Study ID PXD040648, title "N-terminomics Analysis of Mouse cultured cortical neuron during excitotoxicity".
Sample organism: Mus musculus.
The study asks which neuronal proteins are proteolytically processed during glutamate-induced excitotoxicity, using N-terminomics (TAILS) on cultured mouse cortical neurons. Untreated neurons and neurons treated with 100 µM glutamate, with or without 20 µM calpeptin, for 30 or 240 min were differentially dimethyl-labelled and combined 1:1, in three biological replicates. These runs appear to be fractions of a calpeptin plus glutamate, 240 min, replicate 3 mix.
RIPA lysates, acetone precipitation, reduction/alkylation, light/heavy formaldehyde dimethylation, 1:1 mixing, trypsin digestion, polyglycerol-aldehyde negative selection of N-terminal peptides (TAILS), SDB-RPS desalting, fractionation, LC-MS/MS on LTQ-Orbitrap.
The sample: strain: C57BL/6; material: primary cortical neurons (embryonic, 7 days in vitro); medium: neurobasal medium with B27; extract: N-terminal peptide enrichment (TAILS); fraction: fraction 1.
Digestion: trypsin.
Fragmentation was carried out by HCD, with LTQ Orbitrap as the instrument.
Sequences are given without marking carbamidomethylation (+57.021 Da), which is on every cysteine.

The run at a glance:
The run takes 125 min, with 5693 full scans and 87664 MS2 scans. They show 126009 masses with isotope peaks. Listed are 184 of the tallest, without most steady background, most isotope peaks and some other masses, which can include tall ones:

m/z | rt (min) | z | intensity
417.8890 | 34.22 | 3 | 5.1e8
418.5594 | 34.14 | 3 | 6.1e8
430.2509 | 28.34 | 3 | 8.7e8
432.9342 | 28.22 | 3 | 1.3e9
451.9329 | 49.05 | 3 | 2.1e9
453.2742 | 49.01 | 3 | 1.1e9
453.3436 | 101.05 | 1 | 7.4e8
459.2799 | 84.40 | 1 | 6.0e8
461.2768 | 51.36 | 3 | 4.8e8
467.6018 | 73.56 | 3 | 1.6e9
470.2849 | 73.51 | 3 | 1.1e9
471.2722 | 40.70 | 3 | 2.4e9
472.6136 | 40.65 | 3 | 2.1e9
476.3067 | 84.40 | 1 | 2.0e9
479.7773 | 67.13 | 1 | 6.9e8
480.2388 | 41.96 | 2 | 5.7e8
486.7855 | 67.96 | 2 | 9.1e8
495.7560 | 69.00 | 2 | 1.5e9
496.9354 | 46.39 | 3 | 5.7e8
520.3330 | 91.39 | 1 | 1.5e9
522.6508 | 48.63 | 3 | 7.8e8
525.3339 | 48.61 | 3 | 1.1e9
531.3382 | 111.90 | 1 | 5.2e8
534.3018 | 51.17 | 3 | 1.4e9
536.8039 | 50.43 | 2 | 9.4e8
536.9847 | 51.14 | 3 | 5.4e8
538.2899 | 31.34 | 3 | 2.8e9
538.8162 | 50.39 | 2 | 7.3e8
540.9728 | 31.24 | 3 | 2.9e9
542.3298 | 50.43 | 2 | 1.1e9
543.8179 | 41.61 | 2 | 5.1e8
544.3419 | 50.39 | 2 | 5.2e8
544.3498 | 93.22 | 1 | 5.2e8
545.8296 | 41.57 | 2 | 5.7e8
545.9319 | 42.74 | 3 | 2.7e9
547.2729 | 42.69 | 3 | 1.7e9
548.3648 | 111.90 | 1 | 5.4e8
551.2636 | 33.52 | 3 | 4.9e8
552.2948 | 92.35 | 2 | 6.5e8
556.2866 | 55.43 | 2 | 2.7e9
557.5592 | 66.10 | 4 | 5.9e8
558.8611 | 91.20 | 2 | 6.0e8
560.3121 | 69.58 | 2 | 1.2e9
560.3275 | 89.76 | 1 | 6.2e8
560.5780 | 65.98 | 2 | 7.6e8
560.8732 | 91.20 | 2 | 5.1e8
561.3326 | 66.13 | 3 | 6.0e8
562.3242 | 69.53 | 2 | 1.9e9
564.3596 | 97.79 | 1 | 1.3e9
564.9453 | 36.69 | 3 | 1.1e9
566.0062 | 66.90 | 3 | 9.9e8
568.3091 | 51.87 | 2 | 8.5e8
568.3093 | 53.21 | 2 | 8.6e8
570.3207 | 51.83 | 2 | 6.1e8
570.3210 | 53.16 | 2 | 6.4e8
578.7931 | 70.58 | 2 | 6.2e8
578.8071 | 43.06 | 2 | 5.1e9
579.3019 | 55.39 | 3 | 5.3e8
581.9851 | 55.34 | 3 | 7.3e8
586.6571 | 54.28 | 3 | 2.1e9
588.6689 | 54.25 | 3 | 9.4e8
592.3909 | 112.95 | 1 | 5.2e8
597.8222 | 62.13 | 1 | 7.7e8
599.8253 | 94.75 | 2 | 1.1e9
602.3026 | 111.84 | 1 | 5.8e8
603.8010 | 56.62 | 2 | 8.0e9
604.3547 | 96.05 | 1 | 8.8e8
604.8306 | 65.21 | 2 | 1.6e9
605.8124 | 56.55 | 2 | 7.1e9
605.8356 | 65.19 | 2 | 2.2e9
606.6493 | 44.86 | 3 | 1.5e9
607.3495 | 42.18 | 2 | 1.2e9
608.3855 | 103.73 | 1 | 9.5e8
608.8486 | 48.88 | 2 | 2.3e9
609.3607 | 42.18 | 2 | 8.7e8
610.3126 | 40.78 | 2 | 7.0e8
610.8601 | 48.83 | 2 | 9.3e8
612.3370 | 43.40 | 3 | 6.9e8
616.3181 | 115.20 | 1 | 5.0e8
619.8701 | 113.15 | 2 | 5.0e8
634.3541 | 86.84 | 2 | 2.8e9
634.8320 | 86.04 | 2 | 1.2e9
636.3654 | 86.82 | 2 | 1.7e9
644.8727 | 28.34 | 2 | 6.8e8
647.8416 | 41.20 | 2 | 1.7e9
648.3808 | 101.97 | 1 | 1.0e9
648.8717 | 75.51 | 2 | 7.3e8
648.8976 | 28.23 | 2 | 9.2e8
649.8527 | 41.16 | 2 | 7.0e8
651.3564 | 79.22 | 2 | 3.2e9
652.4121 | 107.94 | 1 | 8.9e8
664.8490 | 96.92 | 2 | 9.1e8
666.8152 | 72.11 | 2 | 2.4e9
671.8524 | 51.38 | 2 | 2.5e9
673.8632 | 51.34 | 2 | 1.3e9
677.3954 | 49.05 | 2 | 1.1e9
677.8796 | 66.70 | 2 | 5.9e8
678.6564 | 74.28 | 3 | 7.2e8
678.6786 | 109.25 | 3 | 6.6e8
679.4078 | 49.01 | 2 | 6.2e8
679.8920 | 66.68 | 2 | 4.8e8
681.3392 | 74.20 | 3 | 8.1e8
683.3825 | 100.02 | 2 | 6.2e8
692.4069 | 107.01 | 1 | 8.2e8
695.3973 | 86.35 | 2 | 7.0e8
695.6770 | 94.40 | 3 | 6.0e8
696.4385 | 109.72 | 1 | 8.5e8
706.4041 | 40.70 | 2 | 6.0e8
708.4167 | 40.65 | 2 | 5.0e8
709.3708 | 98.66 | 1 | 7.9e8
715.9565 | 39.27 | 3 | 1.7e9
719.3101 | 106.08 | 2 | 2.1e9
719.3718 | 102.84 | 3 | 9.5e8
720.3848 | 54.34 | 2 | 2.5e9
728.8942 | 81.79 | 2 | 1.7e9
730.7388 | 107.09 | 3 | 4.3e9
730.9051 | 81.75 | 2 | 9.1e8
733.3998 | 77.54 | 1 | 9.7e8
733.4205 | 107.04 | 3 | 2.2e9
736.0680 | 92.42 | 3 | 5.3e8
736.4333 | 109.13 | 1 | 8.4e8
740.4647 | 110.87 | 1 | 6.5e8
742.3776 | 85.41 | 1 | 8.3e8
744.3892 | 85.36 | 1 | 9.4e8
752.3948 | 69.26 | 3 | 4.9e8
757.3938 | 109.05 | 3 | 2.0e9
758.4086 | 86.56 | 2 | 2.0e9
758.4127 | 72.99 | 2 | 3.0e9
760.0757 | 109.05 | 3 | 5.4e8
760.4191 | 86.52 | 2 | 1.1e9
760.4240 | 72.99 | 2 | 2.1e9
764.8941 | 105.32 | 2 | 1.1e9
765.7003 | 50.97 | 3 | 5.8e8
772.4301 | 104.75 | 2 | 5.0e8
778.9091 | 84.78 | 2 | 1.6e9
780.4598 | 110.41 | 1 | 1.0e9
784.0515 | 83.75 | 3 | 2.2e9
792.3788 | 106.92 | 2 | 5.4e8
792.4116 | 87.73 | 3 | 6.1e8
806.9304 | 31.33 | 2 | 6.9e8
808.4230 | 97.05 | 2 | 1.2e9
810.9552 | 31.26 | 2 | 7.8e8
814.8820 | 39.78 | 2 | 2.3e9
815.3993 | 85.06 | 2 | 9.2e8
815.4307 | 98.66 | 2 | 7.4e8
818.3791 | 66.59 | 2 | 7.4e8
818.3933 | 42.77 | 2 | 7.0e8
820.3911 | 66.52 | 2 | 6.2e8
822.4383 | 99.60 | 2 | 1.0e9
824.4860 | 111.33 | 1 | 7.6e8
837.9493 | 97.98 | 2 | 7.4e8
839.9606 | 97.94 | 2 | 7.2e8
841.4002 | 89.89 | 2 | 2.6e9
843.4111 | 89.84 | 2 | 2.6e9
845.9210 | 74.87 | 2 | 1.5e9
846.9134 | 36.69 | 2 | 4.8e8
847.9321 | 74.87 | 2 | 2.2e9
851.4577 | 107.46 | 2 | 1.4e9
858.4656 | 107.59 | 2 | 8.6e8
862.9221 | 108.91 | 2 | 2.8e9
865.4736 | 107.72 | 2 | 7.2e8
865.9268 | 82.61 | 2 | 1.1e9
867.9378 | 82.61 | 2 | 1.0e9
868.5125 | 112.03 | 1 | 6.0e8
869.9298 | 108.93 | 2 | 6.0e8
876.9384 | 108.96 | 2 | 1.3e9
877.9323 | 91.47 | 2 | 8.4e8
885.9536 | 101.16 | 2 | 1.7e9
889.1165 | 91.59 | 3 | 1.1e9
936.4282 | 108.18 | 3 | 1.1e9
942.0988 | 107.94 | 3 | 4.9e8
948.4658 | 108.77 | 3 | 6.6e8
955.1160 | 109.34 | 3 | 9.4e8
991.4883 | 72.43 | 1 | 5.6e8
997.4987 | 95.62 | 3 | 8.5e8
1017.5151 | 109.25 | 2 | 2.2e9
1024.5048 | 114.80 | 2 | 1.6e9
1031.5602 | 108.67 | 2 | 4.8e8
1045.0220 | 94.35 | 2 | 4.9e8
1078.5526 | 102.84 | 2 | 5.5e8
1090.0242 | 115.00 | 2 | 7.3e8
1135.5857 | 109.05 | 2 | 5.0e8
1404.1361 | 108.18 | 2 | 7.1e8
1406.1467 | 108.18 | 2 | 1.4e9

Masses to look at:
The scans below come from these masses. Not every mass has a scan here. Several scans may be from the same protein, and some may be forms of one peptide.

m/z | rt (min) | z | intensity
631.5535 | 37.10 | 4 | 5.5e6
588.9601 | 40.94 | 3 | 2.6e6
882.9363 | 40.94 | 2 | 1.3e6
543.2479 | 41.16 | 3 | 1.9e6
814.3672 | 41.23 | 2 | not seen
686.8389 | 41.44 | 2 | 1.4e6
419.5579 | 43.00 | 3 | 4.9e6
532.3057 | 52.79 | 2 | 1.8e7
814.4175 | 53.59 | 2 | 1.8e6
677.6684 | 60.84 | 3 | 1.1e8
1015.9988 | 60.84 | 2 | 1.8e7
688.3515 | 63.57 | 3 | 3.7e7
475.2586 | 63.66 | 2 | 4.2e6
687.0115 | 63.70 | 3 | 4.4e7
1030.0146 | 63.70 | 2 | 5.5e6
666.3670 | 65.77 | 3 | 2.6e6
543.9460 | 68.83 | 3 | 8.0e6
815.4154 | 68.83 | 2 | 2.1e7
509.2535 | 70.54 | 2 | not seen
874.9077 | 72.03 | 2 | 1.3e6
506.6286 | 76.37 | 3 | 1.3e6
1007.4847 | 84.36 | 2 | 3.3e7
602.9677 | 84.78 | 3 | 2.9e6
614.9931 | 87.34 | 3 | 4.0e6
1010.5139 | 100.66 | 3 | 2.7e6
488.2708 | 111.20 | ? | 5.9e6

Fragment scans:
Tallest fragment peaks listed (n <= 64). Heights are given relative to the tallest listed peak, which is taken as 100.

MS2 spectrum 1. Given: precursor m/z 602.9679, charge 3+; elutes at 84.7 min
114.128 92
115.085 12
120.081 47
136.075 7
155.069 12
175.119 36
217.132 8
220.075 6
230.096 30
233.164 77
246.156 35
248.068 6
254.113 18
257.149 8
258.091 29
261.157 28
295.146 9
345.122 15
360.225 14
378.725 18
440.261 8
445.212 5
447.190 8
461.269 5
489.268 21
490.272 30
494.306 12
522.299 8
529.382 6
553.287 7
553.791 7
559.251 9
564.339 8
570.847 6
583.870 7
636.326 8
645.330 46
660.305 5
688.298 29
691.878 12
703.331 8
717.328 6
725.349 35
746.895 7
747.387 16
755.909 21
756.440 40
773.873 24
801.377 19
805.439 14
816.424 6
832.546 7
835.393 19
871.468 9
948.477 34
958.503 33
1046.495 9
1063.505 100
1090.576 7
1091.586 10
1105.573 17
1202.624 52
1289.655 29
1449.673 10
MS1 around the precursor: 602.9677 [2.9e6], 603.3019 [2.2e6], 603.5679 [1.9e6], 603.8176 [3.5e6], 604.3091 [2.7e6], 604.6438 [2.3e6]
Best hit: FIPCSPFSDYVYK[Dimethyl]R
P(correct): 0.85
From: Dihydropyrimidinase-related protein 3 (Dpysl3, Q62188)
Peak labels: 175.119 y1, 494.306 y3, 756.440 y5, 378.725 y5^2, 871.468 y6, 958.503 y7, 1105.573 y8, 553.287 y8^2, 1202.624 y9, 1289.655 y10, 645.330 y10^2, 1449.673 y11, 725.349 y11^2, 773.873 y12^2, 261.157 b2, 636.326 y10-18^2, 233.164 a2, 220.075 internal-CS-28, 230.096 internal-PC-28, 248.068 internal-CS, 258.091 internal-PC, 345.122 internal-PCS, 447.190 internal-PFSD, 120.081 immonium F, 136.075 immonium Y, 553.791 y8^2+i

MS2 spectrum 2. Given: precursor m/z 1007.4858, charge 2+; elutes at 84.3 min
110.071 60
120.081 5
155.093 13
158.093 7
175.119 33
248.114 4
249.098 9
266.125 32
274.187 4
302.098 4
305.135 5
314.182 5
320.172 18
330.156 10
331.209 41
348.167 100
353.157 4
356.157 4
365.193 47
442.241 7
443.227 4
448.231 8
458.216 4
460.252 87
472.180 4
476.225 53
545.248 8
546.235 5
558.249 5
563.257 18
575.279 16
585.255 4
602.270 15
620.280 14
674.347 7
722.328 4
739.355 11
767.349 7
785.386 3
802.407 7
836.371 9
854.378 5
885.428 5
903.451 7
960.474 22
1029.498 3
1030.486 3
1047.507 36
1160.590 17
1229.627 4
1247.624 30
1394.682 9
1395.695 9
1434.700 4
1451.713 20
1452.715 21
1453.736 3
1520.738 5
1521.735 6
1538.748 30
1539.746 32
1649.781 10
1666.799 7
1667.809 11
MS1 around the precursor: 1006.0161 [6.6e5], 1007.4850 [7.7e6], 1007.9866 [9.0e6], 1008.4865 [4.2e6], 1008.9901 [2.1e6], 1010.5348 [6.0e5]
Best hit: N[Ammonia-loss]LHQSGFSLSGTQVDEGVR
P(correct): 0.70
From: Dihydropyrimidinase-related protein 3 (Dpysl3, Q62188), if the peptide is right
Peak labels: 175.119 y1, 274.187 y2, 331.209 y3, 460.252 y4, 575.279 y5, 674.347 y6, 802.407 y7, 903.451 y8, 960.474 y9, 1047.507 y10, 1160.590 y11, 1247.624 y12, 1394.682 y13, 1451.713 y14, 1538.748 y15, 1666.799 y16, 348.167 b3, 476.225 b4, 563.257 b5, 620.280 b6, 767.349 b7, 854.378 b8, 158.093 y1-17, 314.182 y3-17, 442.241 y4-18, 443.227 y4-17, 558.249 y5-17, 785.386 y7-17, 1029.498 y10-18, 1030.486 y10-17, 1520.738 y15-18, 1649.781 y16-17, 330.156 b3-18, 458.216 b4-18, 545.248 b5-18, 546.235 b5-17, 602.270 b6-18, 836.371 b8-18, 320.172 a3, 448.231 a4, 739.355 a7, 266.125 internal-HQ, 302.098 internal-DEG, 353.157 internal-HQS, 110.071 immonium H, 120.081 immonium F, 1395.695 y13+i, 1452.715 y14+i, 1521.735 y15-18+i, 1539.746 y15+i, 1667.809 y16+i

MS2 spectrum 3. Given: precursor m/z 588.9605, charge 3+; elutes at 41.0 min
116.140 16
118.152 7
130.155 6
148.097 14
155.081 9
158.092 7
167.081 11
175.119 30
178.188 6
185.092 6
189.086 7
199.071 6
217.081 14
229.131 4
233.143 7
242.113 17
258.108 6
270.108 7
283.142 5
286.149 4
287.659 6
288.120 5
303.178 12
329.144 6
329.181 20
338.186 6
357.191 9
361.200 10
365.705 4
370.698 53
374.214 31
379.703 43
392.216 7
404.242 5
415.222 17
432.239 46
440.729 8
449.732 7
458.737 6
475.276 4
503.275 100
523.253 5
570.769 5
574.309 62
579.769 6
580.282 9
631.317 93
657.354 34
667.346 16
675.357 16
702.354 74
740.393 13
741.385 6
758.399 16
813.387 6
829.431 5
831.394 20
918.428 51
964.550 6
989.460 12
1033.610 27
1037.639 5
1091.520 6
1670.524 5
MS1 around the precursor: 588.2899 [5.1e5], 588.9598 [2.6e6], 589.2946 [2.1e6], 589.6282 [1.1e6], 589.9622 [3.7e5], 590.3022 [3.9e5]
Best hit: [Dimethyl:2H(4)]-AEAGAAATTASEAGAEAGAR
P(correct): 0.90
From: Armadillo repeat containing, X-linked 4 (Armcx4, E9PWM3)
Peak labels: 175.119 y1, 303.178 y3, 374.214 y4, 631.317 y7, 702.354 y8, 831.394 y9, 918.428 y10, 989.460 y11, 233.143 b2, 361.200 b4, 432.239 b5, 503.275 b6, 574.309 b7, 675.357 b8, 158.092 y1-17, 229.131 y2-17, 286.149 y3-17, 357.191 y4-17, 813.387 y9-18, 657.354 b8-18, 758.399 b9-18, 829.431 b10-18, 404.242 a5, 189.086 internal-SE-28, 199.071 internal-SE-18, 217.081 internal-SE, 258.108 internal-EAG, 270.108 internal-ASE-18, 288.120 internal-ASE, 329.144 internal-EAGA

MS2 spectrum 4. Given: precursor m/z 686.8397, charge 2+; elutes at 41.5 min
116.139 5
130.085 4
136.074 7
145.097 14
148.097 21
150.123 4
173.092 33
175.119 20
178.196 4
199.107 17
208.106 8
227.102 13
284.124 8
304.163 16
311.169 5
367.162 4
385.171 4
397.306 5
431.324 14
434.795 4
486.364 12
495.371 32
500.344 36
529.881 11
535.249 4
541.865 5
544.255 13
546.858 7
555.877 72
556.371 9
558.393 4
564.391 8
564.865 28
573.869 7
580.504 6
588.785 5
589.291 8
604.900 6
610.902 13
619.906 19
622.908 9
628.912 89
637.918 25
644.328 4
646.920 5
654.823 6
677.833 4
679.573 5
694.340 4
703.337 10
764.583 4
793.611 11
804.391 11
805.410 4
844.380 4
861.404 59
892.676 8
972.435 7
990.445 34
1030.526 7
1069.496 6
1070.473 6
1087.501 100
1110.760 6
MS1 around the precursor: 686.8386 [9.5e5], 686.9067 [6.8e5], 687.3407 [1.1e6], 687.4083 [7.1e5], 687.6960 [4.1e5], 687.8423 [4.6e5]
Best hit: TAIPEGTNGVEER
P(correct): 0.99
From: Dihydropyrimidinase-related protein 3 (Dpysl3, Q62188)
Peak labels: 175.119 y1, 304.163 y2, 589.291 y5, 703.337 y6, 804.391 y7, 861.404 y8, 990.445 y9, 1087.501 y10, 544.255 y10^2, 173.092 b2, 844.380 y8-17, 972.435 y9-18, 1070.473 y10-17, 535.249 y10-18^2, 145.097 a2, 677.833 p-18^2, 284.124 internal-PEG, 385.171 internal-PEGT

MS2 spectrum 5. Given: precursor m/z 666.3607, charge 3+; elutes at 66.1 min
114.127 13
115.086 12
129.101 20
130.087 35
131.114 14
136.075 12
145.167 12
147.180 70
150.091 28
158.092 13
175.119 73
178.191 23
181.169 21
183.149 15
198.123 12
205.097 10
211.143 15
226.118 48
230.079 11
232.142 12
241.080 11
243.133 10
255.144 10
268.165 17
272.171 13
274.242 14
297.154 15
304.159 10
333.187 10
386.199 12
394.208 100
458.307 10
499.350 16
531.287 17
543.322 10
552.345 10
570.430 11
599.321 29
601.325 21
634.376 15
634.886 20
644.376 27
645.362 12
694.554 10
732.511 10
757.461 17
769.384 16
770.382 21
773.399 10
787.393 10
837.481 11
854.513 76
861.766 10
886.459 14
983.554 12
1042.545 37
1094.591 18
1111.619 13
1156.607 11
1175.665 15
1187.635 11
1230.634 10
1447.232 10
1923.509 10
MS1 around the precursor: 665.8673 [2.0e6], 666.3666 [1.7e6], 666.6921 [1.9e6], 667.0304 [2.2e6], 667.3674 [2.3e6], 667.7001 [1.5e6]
Best hit: [Dimethyl]-QK[Dimethyl]NGDTSVQEPLLNLER
P(correct): 0.90
From: Small ribosomal subunit protein mS34 (Mrps34, Q9JIK9)
Peak labels: 175.119 y1, 304.159 y2, 531.287 y4, 644.376 y5, 757.461 y6, 854.513 y7, 983.554 y8, 1111.619 y9, 599.321 b5, 787.393 b7, 394.208 b7^2, 886.459 b8, 158.092 y1-17, 837.481 y7-17, 1094.591 y9-17, 769.384 b7-18, 770.382 b7-17, 129.101 a1

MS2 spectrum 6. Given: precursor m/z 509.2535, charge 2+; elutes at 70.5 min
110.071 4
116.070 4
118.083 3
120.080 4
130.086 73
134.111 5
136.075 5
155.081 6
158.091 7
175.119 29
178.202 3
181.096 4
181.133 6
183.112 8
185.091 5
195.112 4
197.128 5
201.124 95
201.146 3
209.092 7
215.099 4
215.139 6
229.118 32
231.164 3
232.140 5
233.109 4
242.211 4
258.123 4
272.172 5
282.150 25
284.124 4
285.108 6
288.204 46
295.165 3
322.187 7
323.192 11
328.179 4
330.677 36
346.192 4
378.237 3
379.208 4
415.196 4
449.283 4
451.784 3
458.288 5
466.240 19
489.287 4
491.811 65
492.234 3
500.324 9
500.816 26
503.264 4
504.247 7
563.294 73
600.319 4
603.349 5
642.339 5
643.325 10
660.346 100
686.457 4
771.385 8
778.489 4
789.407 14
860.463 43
Best hit: DLEPPSFGR
P(correct): 0.99
From: TSC22 domain family protein 4 (Tsc22d4, Q9EQN3)
Peak labels: 175.119 y1, 232.140 y2, 379.208 y3, 466.240 y4, 563.294 y5, 282.150 y5^2, 660.346 y6, 330.677 y6^2, 229.118 b2, 158.091 y1-17, 642.339 y6-18, 643.325 y6-17, 771.385 y7-18, 201.124 a2, 185.091 internal-PS, 195.112 internal-PP, 120.080 immonium F

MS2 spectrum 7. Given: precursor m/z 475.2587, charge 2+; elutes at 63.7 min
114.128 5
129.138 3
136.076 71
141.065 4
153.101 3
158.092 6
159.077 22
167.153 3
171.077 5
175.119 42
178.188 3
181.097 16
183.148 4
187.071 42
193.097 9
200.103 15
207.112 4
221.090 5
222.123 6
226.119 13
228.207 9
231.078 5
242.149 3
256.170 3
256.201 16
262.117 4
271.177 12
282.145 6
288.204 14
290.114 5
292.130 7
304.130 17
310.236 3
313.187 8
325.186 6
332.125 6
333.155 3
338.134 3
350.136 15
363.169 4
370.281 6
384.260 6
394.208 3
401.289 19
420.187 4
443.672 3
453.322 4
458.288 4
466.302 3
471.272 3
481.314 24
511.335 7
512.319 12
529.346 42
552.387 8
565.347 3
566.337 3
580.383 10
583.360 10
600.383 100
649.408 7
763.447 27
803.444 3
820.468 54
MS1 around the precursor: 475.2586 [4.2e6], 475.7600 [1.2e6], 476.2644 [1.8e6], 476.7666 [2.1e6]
Best hit: no reliable match

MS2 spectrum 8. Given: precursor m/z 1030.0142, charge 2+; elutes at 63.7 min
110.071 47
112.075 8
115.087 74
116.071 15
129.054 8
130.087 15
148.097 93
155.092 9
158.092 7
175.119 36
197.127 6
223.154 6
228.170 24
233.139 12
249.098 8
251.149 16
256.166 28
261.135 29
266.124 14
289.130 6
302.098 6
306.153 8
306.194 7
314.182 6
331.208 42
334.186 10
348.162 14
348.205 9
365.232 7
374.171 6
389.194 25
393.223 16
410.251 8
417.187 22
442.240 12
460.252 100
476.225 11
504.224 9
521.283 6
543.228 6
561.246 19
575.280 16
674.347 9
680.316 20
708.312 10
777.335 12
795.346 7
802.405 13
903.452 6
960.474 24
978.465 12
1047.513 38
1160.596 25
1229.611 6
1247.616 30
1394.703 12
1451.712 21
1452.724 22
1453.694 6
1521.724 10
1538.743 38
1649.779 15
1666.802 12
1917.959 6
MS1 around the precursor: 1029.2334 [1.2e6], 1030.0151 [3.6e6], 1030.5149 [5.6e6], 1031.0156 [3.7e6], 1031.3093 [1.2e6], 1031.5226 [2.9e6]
Best hit: [Dimethyl]-NLHQSGFSLSGTQVDEGVR
P(correct): 0.90
From: Dihydropyrimidinase-related protein 3 (Dpysl3, Q62188)
Peak labels: 175.119 y1, 331.208 y3, 460.252 y4, 575.280 y5, 674.347 y6, 802.405 y7, 903.452 y8, 960.474 y9, 1047.513 y10, 1160.596 y11, 1247.616 y12, 1394.703 y13, 1451.712 y14, 1538.743 y15, 1666.802 y16, 256.166 b2, 393.223 b3, 521.283 b4, 158.092 y1-17, 314.182 y3-17, 442.240 y4-18, 1229.611 y12-18, 1521.724 y15-17, 1649.779 y16-17, 115.087 a1, 228.170 a2, 365.232 a3, 223.154 internal-LH-28, 251.149 internal-LH, 266.124 internal-HQ, 302.098 internal-DEG, 110.071 immonium H, 1452.724 y14+i

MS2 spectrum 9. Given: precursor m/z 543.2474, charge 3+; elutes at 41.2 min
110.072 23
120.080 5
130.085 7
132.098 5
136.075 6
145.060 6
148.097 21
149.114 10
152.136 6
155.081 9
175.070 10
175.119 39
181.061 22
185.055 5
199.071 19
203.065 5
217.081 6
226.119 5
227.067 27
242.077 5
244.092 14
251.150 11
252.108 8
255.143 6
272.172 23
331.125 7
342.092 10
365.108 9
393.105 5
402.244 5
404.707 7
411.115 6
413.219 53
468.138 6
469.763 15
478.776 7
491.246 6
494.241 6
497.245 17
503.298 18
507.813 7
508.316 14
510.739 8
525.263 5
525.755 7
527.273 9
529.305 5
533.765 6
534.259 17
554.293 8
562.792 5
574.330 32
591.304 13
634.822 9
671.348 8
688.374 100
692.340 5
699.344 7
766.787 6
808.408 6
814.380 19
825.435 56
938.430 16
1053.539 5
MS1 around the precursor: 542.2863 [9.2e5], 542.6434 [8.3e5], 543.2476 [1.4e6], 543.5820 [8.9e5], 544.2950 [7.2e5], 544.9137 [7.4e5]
Best hit: EDDSGADLHNATNLR
P(correct): 0.99
From: Uncharacterized protein KIAA0930 homolog (Q3UE31)
Peak labels: 175.119 y1, 402.244 y3, 503.298 y4, 574.330 y5, 688.374 y6, 825.435 y7, 413.219 y7^2, 469.763 y8^2, 1053.539 y9, 527.273 y9^2, 562.792 y10^2, 591.304 y11^2, 634.822 y12^2, 692.340 y13^2, 671.348 y6-17, 808.408 y7-17, 404.707 y7-17^2, 227.067 b2-18, 342.092 b3-18, 217.081 a2, 145.060 internal-SG, 175.070 internal-DS-28, 185.055 internal-DS-18, 203.065 internal-DS, 244.092 internal-GAD, 251.150 internal-LH, 252.108 internal-HN, 331.125 internal-DSGA, 110.072 immonium H

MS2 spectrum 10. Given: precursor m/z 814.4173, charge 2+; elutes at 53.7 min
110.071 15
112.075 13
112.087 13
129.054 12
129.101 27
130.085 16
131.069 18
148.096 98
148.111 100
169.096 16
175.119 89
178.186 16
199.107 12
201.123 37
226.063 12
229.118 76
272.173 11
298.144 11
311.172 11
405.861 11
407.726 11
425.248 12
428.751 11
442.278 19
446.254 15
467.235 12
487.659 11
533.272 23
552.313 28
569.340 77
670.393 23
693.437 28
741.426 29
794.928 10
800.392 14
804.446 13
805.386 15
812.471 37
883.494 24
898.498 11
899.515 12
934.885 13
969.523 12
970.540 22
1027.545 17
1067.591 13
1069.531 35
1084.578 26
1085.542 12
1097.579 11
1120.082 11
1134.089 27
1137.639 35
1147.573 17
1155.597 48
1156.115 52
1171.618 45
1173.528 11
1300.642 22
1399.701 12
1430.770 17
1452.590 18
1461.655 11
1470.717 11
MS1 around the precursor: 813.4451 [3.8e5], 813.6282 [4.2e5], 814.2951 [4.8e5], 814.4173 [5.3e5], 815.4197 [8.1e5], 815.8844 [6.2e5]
Best hit: VEVESGGSAAATPPLSR
P(correct): 0.99
From: TSC22 domain family protein 4 (Tsc22d4, Q9EQN3)
Peak labels: 175.119 y1, 569.340 y5, 670.393 y6, 741.426 y7, 812.471 y8, 883.494 y9, 970.540 y10, 1027.545 y11, 1084.578 y12, 1171.618 y13, 1300.642 y14, 1399.701 y15, 229.118 b2, 552.313 y5-17, 201.123 a2, 112.087 immonium R-17

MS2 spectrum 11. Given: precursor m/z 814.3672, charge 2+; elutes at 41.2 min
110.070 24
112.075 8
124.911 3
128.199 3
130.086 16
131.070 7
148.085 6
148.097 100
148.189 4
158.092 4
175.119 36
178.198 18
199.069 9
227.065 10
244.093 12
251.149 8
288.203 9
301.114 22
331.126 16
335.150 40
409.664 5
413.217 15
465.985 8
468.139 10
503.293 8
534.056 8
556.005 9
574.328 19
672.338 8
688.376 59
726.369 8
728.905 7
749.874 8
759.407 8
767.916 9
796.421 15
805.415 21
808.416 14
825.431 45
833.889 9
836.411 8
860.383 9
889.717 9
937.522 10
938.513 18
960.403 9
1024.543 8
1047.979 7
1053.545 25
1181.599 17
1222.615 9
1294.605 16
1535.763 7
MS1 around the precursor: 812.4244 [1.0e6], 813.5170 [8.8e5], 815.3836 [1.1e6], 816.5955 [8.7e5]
The same neutral mass as scan 9, at another charge and at about the same time. Shared peaks include that scan's y1, y4, y5, y6, y7, y7^2 and y9.
Best hit: EDDSGADLHNATNLR
P(correct): 0.99
From: Uncharacterized protein KIAA0930 homolog (Q3UE31)
Peak labels: 175.119 y1, 288.203 y2, 503.293 y4, 574.328 y5, 688.376 y6, 825.431 y7, 413.217 y7^2, 938.513 y8, 1053.545 y9, 1181.599 y11, 158.092 y1-17, 808.416 y7-17, 227.065 b2-18, 244.093 internal-GAD, 331.126 internal-DSGA, 110.070 immonium H

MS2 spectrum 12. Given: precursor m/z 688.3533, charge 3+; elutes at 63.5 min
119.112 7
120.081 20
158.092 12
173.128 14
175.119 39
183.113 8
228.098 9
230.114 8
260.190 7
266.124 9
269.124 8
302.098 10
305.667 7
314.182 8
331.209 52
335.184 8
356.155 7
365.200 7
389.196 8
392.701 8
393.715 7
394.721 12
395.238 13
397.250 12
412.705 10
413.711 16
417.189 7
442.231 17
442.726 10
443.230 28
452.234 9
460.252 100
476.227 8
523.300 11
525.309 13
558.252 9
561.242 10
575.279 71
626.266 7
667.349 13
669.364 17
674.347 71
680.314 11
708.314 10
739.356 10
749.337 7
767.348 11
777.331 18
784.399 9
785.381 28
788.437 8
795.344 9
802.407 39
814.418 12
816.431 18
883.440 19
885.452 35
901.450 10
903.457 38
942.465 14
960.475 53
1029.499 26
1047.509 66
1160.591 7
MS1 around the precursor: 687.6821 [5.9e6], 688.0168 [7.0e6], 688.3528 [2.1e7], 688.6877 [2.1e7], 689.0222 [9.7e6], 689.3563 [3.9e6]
Compared with scan 8, the neutral mass is about 4.02 Da heavier. The peaks in common include scan 8's y1, y3, y4, y5, y6, y7, y9 and y10. Shifted by that mass: that scan's b2 to 260.190, b3 to 397.250, b4 to 525.309.
Best hit: [Dimethyl:2H(4)]-NLHQSGFSLSGTQVDEGVR
P(correct): 0.90
From: Dihydropyrimidinase-related protein 3 (Dpysl3, Q62188)
Peak labels: 175.119 y1, 331.209 y3, 460.252 y4, 575.279 y5, 674.347 y6, 802.407 y7, 960.475 y9, 1047.509 y10, 260.190 b2, 397.250 b3, 525.309 b4, 669.364 b6, 335.184 b6^2, 816.431 b7, 903.457 b8, 452.234 b8^2, 1160.591 b11, 158.092 y1-17, 314.182 y3-17, 443.230 y4-17, 558.252 y5-17, 784.399 y7-18, 785.381 y7-17, 392.701 y7-18^2, 942.465 y9-18, 1029.499 y10-18, 885.452 b8-18, 119.112 a1, 788.437 a7, 230.114 internal-TQ, 266.124 internal-HQ, 302.098 internal-DEG, 120.081 immonium F

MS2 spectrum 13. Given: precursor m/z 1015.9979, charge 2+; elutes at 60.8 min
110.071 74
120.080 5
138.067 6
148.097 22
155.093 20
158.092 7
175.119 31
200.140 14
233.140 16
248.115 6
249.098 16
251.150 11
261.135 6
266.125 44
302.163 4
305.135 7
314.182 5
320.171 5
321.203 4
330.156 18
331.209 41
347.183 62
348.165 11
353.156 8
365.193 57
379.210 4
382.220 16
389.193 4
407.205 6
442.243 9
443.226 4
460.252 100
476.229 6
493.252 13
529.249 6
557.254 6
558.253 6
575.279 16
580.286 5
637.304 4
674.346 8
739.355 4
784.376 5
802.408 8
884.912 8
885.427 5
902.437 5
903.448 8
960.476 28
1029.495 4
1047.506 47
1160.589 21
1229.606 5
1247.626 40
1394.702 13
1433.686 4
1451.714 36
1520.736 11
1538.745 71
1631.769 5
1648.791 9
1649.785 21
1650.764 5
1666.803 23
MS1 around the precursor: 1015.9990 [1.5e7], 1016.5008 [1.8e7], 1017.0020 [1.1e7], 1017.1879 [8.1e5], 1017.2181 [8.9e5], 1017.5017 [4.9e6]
Against scan 8, this peptide measures about 28.03 Da lighter. The peaks in common include scan 8's y9, y10, y11, y12, y13, y14, y15 and y16. Shifted by that mass: scan 8's b3 to 365.193, b4 to 493.252.
Best hit: NLHQSGFSLSGTQVDEGVR
P(correct): 0.99
From: Dihydropyrimidinase-related protein 3 (Dpysl3, Q62188)
Peak labels: 175.119 y1, 331.209 y3, 460.252 y4, 575.279 y5, 674.346 y6, 802.408 y7, 903.448 y8, 960.476 y9, 1047.506 y10, 1160.589 y11, 1247.626 y12, 1394.702 y13, 1451.714 y14, 1538.745 y15, 1666.803 y16, 902.437 y17^2, 365.193 b3, 493.252 b4, 580.286 b5, 637.304 b6, 784.376 b7, 158.092 y1-17, 314.182 y3-17, 442.243 y4-18, 443.226 y4-17, 558.253 y5-17, 1029.495 y10-18, 1520.736 y15-18, 1648.791 y16-18, 1649.785 y16-17, 347.183 b3-18, 348.165 b3-17, 476.229 b4-17, 200.140 a2, 251.150 internal-LH, 266.125 internal-HQ, 353.156 internal-HQS, 379.210 internal-LHQ, 110.071 immonium H, 120.080 immonium F

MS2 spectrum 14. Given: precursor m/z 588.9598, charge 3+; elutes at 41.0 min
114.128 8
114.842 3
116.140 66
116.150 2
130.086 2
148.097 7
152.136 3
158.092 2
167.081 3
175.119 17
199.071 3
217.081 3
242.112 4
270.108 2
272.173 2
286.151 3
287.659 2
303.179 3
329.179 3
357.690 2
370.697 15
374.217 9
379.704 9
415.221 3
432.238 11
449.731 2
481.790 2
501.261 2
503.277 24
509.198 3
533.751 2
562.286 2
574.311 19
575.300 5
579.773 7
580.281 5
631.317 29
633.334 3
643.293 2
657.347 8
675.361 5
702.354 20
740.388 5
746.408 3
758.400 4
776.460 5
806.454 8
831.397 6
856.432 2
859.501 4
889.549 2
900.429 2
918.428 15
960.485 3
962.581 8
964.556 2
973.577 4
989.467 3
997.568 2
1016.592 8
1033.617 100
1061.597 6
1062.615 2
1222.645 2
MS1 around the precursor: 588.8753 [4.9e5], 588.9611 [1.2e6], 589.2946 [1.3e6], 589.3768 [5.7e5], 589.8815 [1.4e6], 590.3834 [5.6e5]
Same precursor as scan 3 and at about the same time. Recurring here: that scan's y1, y3, y4, y7, y8, y9, y10 and y11.
Best hit: [Dimethyl:2H(4)]-AEAGAAATTASEAGAEAGAR
P(correct): 0.90
From: Armadillo repeat containing, X-linked 4 (Armcx4, E9PWM3)
Peak labels: 175.119 y1, 303.179 y3, 374.217 y4, 631.317 y7, 702.354 y8, 831.397 y9, 918.428 y10, 989.467 y11, 432.238 b5, 503.277 b6, 574.311 b7, 675.361 b8, 158.092 y1-17, 286.151 y3-17, 657.347 b8-18, 758.400 b9-18

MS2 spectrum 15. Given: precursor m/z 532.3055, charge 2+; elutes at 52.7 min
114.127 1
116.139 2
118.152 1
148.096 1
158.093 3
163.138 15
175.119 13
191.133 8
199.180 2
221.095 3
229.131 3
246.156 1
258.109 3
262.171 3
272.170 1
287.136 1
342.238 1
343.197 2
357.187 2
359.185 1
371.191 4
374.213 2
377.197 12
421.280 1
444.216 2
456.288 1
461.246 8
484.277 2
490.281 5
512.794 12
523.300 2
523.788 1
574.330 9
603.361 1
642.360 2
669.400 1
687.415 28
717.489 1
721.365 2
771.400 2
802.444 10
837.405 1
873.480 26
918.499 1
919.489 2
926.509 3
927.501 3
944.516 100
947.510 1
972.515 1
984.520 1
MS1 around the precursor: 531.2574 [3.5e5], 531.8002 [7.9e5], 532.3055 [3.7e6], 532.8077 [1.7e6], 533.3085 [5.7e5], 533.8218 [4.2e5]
Best hit: [Dimethyl:2H(4)]-SAADLISQAR
P(correct): 0.90
From: Dihydropyrimidinase-related protein 3 (Dpysl3, Q62188)
Peak labels: 175.119 y1, 246.156 y2, 374.213 y3, 461.246 y4, 574.330 y5, 687.415 y6, 802.444 y7, 873.480 y8, 944.516 y9, 191.133 b2, 262.171 b3, 377.197 b4, 490.281 b5, 603.361 b6, 158.093 y1-17, 229.131 y2-17, 357.187 y3-17, 444.216 y4-17, 669.400 y6-18, 926.509 y9-18, 359.185 b4-18, 163.138 a2, 523.300 p-18^2, 523.788 p-17^2, 258.109 internal-AAD, 287.136 internal-SQA, 371.191 internal-AADL

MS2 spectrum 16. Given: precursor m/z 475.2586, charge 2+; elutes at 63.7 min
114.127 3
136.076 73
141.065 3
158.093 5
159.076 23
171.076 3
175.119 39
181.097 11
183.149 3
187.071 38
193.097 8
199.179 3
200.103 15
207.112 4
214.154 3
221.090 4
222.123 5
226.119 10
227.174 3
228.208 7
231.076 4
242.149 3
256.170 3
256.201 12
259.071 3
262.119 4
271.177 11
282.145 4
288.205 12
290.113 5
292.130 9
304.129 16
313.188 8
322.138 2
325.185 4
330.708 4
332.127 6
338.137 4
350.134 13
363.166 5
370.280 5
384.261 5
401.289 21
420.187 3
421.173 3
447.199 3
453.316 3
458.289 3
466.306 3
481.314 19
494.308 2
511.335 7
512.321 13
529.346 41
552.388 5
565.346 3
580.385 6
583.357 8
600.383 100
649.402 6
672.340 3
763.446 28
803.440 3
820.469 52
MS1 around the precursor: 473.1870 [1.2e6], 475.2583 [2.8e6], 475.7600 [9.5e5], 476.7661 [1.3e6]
Best hit: no peptide assigned

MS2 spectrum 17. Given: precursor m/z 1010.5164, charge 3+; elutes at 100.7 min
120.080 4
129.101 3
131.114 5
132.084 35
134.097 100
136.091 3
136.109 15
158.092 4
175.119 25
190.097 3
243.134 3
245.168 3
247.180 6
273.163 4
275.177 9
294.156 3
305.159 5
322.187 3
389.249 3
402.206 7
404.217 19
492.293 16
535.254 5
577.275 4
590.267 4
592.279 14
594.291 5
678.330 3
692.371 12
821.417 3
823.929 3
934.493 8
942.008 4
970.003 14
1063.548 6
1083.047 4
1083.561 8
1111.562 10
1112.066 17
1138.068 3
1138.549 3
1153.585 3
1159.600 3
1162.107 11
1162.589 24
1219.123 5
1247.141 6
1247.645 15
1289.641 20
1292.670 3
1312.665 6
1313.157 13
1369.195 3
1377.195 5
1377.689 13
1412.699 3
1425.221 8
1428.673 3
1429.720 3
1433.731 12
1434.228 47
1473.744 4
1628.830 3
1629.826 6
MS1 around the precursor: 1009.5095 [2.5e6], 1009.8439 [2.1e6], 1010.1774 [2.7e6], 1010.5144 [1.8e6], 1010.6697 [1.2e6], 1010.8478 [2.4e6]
Best hit: [Dimethyl:2H(4)]-MLEMGITGPEGHVLSRPEELEAEAVFR
P(correct): 0.90
From: Dihydropyrimidinase-related protein 3 (Dpysl3, Q62188)
Peak labels: 175.119 y1, 322.187 y2, 492.293 y4, 692.371 y6, 821.417 y7, 934.493 y8, 1063.548 y9, 1289.641 y11, 970.003 y17^2, 1083.047 y19^2, 1111.562 y20^2, 1162.107 y21^2, 1247.141 y23^2, 1312.665 y24^2, 1377.195 y25^2, 1433.731 y26^2, 594.291 b5, 158.092 y1-17, 305.159 y2-17, 402.206 y7-18^2, 1628.830 y14-17, 1153.585 y21-17^2, 1425.221 y26-17^2, 136.109 a1, 294.156 internal-GHV, 120.080 immonium F, 1112.066 y20^2+i, 1247.645 y23^2+i, 1313.157 y24^2+i, 1377.689 y25^2+i, 1629.826 y14-17+i

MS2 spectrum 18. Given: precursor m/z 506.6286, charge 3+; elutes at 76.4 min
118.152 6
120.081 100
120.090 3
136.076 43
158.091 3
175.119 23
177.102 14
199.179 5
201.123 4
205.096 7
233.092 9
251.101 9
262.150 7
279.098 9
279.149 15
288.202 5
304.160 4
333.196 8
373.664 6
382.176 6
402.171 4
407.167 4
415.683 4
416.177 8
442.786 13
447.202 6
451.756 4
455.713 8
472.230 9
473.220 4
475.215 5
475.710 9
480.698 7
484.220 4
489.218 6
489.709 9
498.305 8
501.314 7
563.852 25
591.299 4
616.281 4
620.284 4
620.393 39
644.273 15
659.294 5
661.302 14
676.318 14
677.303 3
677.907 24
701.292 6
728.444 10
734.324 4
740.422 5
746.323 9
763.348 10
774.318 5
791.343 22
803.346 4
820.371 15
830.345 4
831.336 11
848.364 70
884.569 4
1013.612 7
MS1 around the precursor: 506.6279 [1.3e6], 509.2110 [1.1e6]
Best hit: YDLLEK[Dimethyl]NINIVR
P(correct): 0.90
From: Aconitate hydratase, mitochondrial (Aco2, Q99KI0)
Peak labels: 175.119 y1, 501.314 y4, 728.444 y6, 884.569 y7, 442.786 y7^2, 1013.612 y8, 563.852 y9^2, 620.393 y10^2, 677.907 y11^2, 279.098 b2, 158.091 y1-17, 498.305 y8-18^2, 251.101 a2, 136.076 immonium Y

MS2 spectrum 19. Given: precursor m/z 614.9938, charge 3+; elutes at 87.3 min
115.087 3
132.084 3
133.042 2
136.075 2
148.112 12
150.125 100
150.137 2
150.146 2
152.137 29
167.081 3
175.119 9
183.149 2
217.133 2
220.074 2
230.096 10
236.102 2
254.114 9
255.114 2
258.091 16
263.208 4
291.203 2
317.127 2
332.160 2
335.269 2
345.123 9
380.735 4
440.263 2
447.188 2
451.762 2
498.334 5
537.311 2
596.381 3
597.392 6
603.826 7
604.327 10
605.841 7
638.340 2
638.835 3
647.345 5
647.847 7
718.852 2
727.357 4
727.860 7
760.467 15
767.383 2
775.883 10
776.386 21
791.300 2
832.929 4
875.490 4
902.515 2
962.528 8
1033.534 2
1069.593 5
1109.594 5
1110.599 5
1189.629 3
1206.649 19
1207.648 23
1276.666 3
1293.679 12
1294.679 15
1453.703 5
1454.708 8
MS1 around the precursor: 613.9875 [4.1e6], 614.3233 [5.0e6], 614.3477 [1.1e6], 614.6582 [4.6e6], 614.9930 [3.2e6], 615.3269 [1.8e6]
Best hit: [Dimethyl:2H(4)]-FIPCSPFSDYVYK[Dimethyl:2H(4)]R
P(correct): 0.90
From: Dihydropyrimidinase-related protein 3 (Dpysl3, Q62188)
Peak labels: 175.119 y1, 335.269 y2, 498.334 y3, 597.392 y4, 760.467 y5, 380.735 y5^2, 875.490 y6, 962.528 y7, 1109.594 y8, 1206.649 y9, 603.826 y9^2, 1293.679 y10, 647.345 y10^2, 1453.703 y11, 727.357 y11^2, 775.883 y12^2, 1189.629 y9-17, 1276.666 y10-17, 638.340 y10-18^2, 638.835 y10-17^2, 718.852 y11-17^2, 767.383 y12-17^2, 152.137 a1, 332.160 internal-SPF, 345.123 internal-PCS, 447.188 internal-PFSD, 133.042 immonium C(cam), 136.075 immonium Y, 604.327 y9^2+i, 647.847 y10^2+i, 1110.599 y8+i, 1207.648 y9+i, 1294.679 y10+i, 1454.708 y11+i

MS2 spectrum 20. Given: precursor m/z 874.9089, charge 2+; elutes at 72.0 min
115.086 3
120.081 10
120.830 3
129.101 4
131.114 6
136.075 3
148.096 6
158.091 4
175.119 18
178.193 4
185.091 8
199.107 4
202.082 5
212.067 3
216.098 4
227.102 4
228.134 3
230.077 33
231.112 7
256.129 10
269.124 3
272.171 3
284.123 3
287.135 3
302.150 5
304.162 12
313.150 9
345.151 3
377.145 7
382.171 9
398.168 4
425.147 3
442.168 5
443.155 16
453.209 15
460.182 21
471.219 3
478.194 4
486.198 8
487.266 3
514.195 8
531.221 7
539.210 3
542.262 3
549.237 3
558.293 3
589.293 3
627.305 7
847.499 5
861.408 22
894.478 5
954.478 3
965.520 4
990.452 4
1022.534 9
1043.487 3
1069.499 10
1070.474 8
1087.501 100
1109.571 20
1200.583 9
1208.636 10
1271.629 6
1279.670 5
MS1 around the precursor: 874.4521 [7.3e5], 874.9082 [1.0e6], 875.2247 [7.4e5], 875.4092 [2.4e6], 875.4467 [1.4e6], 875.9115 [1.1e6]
Relative to scan 4, the neutral mass is about 376.14 Da heavier. Shared peaks include scan 4's y1, y2, y5, y8, y9 and y10. Moved by the same mass: that scan's b2 to 549.237 (b5 here).
Best hit: DNFTAIPEGTNGVEER
P(correct): 0.99
From: Dihydropyrimidinase-related protein 3 (Dpysl3, Q62188)
Peak labels: 175.119 y1, 304.162 y2, 589.293 y5, 861.408 y8, 990.452 y9, 1087.501 y10, 1200.583 y11, 1271.629 y12, 230.077 b2, 377.145 b3, 478.194 b4, 549.237 b5, 158.091 y1-17, 287.135 y2-17, 1069.499 y10-18, 1070.474 y10-17, 627.305 y12-18^2, 212.067 b2-18, 460.182 b4-18, 531.221 b5-18, 202.082 a2, 199.107 internal-PE-28, 216.098 internal-TN, 227.102 internal-PE, 284.123 internal-PEG, 120.081 immonium F

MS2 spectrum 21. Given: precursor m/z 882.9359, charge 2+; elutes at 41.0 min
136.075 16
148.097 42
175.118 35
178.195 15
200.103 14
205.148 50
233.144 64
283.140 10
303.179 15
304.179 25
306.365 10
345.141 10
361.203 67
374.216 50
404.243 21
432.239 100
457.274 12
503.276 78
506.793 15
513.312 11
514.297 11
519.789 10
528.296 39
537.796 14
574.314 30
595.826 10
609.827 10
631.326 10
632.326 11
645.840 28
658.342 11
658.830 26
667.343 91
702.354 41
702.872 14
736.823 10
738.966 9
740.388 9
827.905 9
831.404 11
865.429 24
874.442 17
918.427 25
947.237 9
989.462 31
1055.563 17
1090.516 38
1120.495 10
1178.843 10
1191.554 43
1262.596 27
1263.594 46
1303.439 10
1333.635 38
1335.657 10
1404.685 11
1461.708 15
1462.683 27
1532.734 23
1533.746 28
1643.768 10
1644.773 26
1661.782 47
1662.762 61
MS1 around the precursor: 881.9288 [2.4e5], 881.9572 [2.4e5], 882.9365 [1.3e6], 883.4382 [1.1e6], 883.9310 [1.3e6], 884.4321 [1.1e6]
The same neutral mass as scan 14, in a different charge state and at about the same time. The peaks in common include that scan's y1, y3, y4, y7, y8, y9, y10 and y11.
Best hit: [Dimethyl:2H(4)]-AEAGAAATTASEAGAEAGAR
P(correct): 0.90
From: Armadillo repeat containing, X-linked 4 (Armcx4, E9PWM3)
Peak labels: 175.118 y1, 303.179 y3, 374.216 y4, 631.326 y7, 702.354 y8, 831.404 y9, 918.427 y10, 989.462 y11, 1090.516 y12, 1191.554 y13, 1333.635 y15, 1404.685 y16, 1461.708 y17, 1532.734 y18, 1661.782 y19, 233.144 b2, 304.179 b3, 361.203 b4, 432.239 b5, 503.276 b6, 574.314 b7, 1262.596 b15, 1462.683 b17, 1643.768 y19-18, 1644.773 y19-17, 205.148 a2, 404.243 a5, 200.103 internal-AGA, 345.141 internal-SEAG, 1533.746 y18+i

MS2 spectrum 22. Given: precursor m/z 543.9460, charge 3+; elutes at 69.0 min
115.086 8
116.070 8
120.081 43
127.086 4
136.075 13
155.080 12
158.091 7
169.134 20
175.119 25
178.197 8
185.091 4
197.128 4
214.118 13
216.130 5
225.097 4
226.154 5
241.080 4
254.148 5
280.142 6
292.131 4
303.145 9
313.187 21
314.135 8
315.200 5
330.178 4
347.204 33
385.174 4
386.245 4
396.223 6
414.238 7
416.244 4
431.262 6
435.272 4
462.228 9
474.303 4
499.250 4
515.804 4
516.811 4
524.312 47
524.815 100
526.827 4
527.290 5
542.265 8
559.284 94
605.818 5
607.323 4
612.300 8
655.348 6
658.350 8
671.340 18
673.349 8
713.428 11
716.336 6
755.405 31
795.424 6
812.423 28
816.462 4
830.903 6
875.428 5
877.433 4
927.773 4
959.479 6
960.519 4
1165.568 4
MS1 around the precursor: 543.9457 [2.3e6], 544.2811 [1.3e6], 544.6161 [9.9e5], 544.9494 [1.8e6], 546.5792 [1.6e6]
Best hit: [Dimethyl]-NAVTQEFGPVPDTAR
P(correct): 0.90
From: Aconitate hydratase, mitochondrial (Aco2, Q99KI0)
Peak labels: 175.119 y1, 347.204 y3, 462.228 y4, 559.284 y5, 280.142 y5^2, 658.350 y6, 755.405 y7, 812.423 y8, 959.479 y9, 214.118 b2, 313.187 b3, 414.238 b4, 671.340 b6, 875.428 b8, 158.091 y1-17, 330.178 y3-17, 542.265 y5-17, 396.223 b4-18, 115.086 a1, 127.086 internal-GP-28, 155.080 internal-GP, 169.134 internal-PV-28, 197.128 internal-PV, 254.148 internal-GPV, 314.135 internal-PDT, 385.174 internal-PDTA, 120.081 immonium F

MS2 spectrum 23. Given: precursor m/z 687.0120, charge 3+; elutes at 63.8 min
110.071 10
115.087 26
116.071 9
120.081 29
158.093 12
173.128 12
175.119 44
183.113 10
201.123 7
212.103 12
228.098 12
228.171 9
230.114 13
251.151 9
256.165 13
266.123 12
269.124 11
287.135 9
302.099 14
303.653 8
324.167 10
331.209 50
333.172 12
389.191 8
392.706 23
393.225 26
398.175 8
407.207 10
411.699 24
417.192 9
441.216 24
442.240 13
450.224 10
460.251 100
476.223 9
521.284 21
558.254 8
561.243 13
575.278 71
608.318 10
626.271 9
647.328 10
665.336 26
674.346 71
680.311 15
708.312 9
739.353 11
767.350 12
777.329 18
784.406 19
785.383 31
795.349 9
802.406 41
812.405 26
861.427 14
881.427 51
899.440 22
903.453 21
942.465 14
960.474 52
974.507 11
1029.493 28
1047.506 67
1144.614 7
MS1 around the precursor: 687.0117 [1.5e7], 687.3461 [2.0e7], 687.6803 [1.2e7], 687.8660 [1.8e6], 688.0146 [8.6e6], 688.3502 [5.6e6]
Same neutral mass as scan 8, at another charge and at about the same time. Recurring here: scan 8's y3, y4, y5, y6, y7, y8, y9 and y10.
Best hit: [Dimethyl]-NLHQSGFSLSGTQVDEGVR
P(correct): 0.90
From: Dihydropyrimidinase-related protein 3 (Dpysl3, Q62188)
Peak labels: 175.119 y1, 331.209 y3, 460.251 y4, 575.278 y5, 674.346 y6, 802.406 y7, 903.453 y8, 960.474 y9, 1047.506 y10, 256.165 b2, 393.225 b3, 521.284 b4, 608.318 b5, 665.336 b6, 333.172 b6^2, 812.405 b7, 899.440 b8, 450.224 b8^2, 158.093 y1-17, 442.240 y4-18, 558.254 y5-17, 785.383 y7-17, 942.465 y9-18, 1029.493 y10-18, 647.328 b6-18, 324.167 b6-18^2, 881.427 b8-18, 441.216 b8-18^2, 115.087 a1, 228.171 a2, 784.406 a7, 173.128 internal-SL-28, 183.113 internal-SL-18, 201.123 internal-SL, 212.103 internal-TQ-18, 230.114 internal-TQ, 251.151 internal-LH, 266.123 internal-HQ, 269.124 internal-GTQ-18, 287.135 internal-GTQ, 302.099 internal-DEG, 110.071 immonium H, 120.081 immonium F

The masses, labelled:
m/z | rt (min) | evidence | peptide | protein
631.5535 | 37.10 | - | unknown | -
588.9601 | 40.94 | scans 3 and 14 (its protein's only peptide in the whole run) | [Dimethyl:2H(4)]-AEAGAAATTASEAGAEAGAR | Armcx4 (rests on one peptide)
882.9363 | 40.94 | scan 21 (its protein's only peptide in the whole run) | [Dimethyl:2H(4)]-AEAGAAATTASEAGAEAGAR | Armcx4 (rests on one peptide)
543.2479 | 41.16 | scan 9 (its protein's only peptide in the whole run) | EDDSGADLHNATNLR | Uncharacterized protein KIAA0930 homolog (Q3UE31) (rests on one peptide)
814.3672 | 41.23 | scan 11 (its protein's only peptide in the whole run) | EDDSGADLHNATNLR | Uncharacterized protein KIAA0930 homolog (Q3UE31) (rests on one peptide)
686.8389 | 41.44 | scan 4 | TAIPEGTNGVEER | Dpysl3
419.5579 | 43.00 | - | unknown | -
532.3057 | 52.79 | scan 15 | [Dimethyl:2H(4)]-SAADLISQAR | Dpysl3
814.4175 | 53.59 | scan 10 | VEVESGGSAAATPPLSR | Tsc22d4
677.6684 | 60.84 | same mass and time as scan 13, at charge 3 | NLHQSGFSLSGTQVDEGVR | Dpysl3
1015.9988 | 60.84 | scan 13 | NLHQSGFSLSGTQVDEGVR | Dpysl3
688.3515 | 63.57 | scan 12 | [Dimethyl:2H(4)]-NLHQSGFSLSGTQVDEGVR | Dpysl3
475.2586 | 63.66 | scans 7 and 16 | unknown | -
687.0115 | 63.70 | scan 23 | [Dimethyl]-NLHQSGFSLSGTQVDEGVR | Dpysl3
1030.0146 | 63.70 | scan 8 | [Dimethyl]-NLHQSGFSLSGTQVDEGVR | Dpysl3
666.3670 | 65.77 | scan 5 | [Dimethyl]-QK[Dimethyl]NGDTSVQEPLLNLER | Mrps34
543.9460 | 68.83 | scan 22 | [Dimethyl]-NAVTQEFGPVPDTAR | Aco2
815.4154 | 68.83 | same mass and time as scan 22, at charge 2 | [Dimethyl]-NAVTQEFGPVPDTAR | Aco2
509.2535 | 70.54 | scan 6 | DLEPPSFGR | Tsc22d4
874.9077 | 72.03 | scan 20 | DNFTAIPEGTNGVEER | Dpysl3
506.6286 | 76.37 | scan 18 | YDLLEK[Dimethyl]NINIVR | Aco2
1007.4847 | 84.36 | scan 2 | N[Ammonia-loss]LHQSGFSLSGTQVDEGVR (uncertain) | Dpysl3, if the peptide is right
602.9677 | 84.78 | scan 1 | FIPCSPFSDYVYK[Dimethyl]R | Dpysl3
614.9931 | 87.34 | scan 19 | [Dimethyl:2H(4)]-FIPCSPFSDYVYK[Dimethyl:2H(4)]R | Dpysl3
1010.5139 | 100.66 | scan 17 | [Dimethyl:2H(4)]-MLEMGITGPEGHVLSRPEELEAEAVFR | Dpysl3
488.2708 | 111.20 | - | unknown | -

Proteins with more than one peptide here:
- Scans 1, 4, 8, 12, 13, 15, 17, 19, 20 and 23: 6 peptides of Dihydropyrimidinase-related protein 3 (Dpysl3, Q62188). These scans cover residues 212-238, 259-268, 346-361, 468-481 and 532-550 of its 570 residues. Scan 2 may belong here too.
- Scans 6 and 10: 2 peptides of TSC22 domain family protein 4 (Tsc22d4, Q9EQN3). These scans cover residues 99-107 and 212-228 of its 387 residues.
- Scans 18 and 22: 2 peptides of Aconitate hydratase, mitochondrial (Aco2, Q99KI0). These scans cover residues 45-56 and 634-648 of its 780 residues.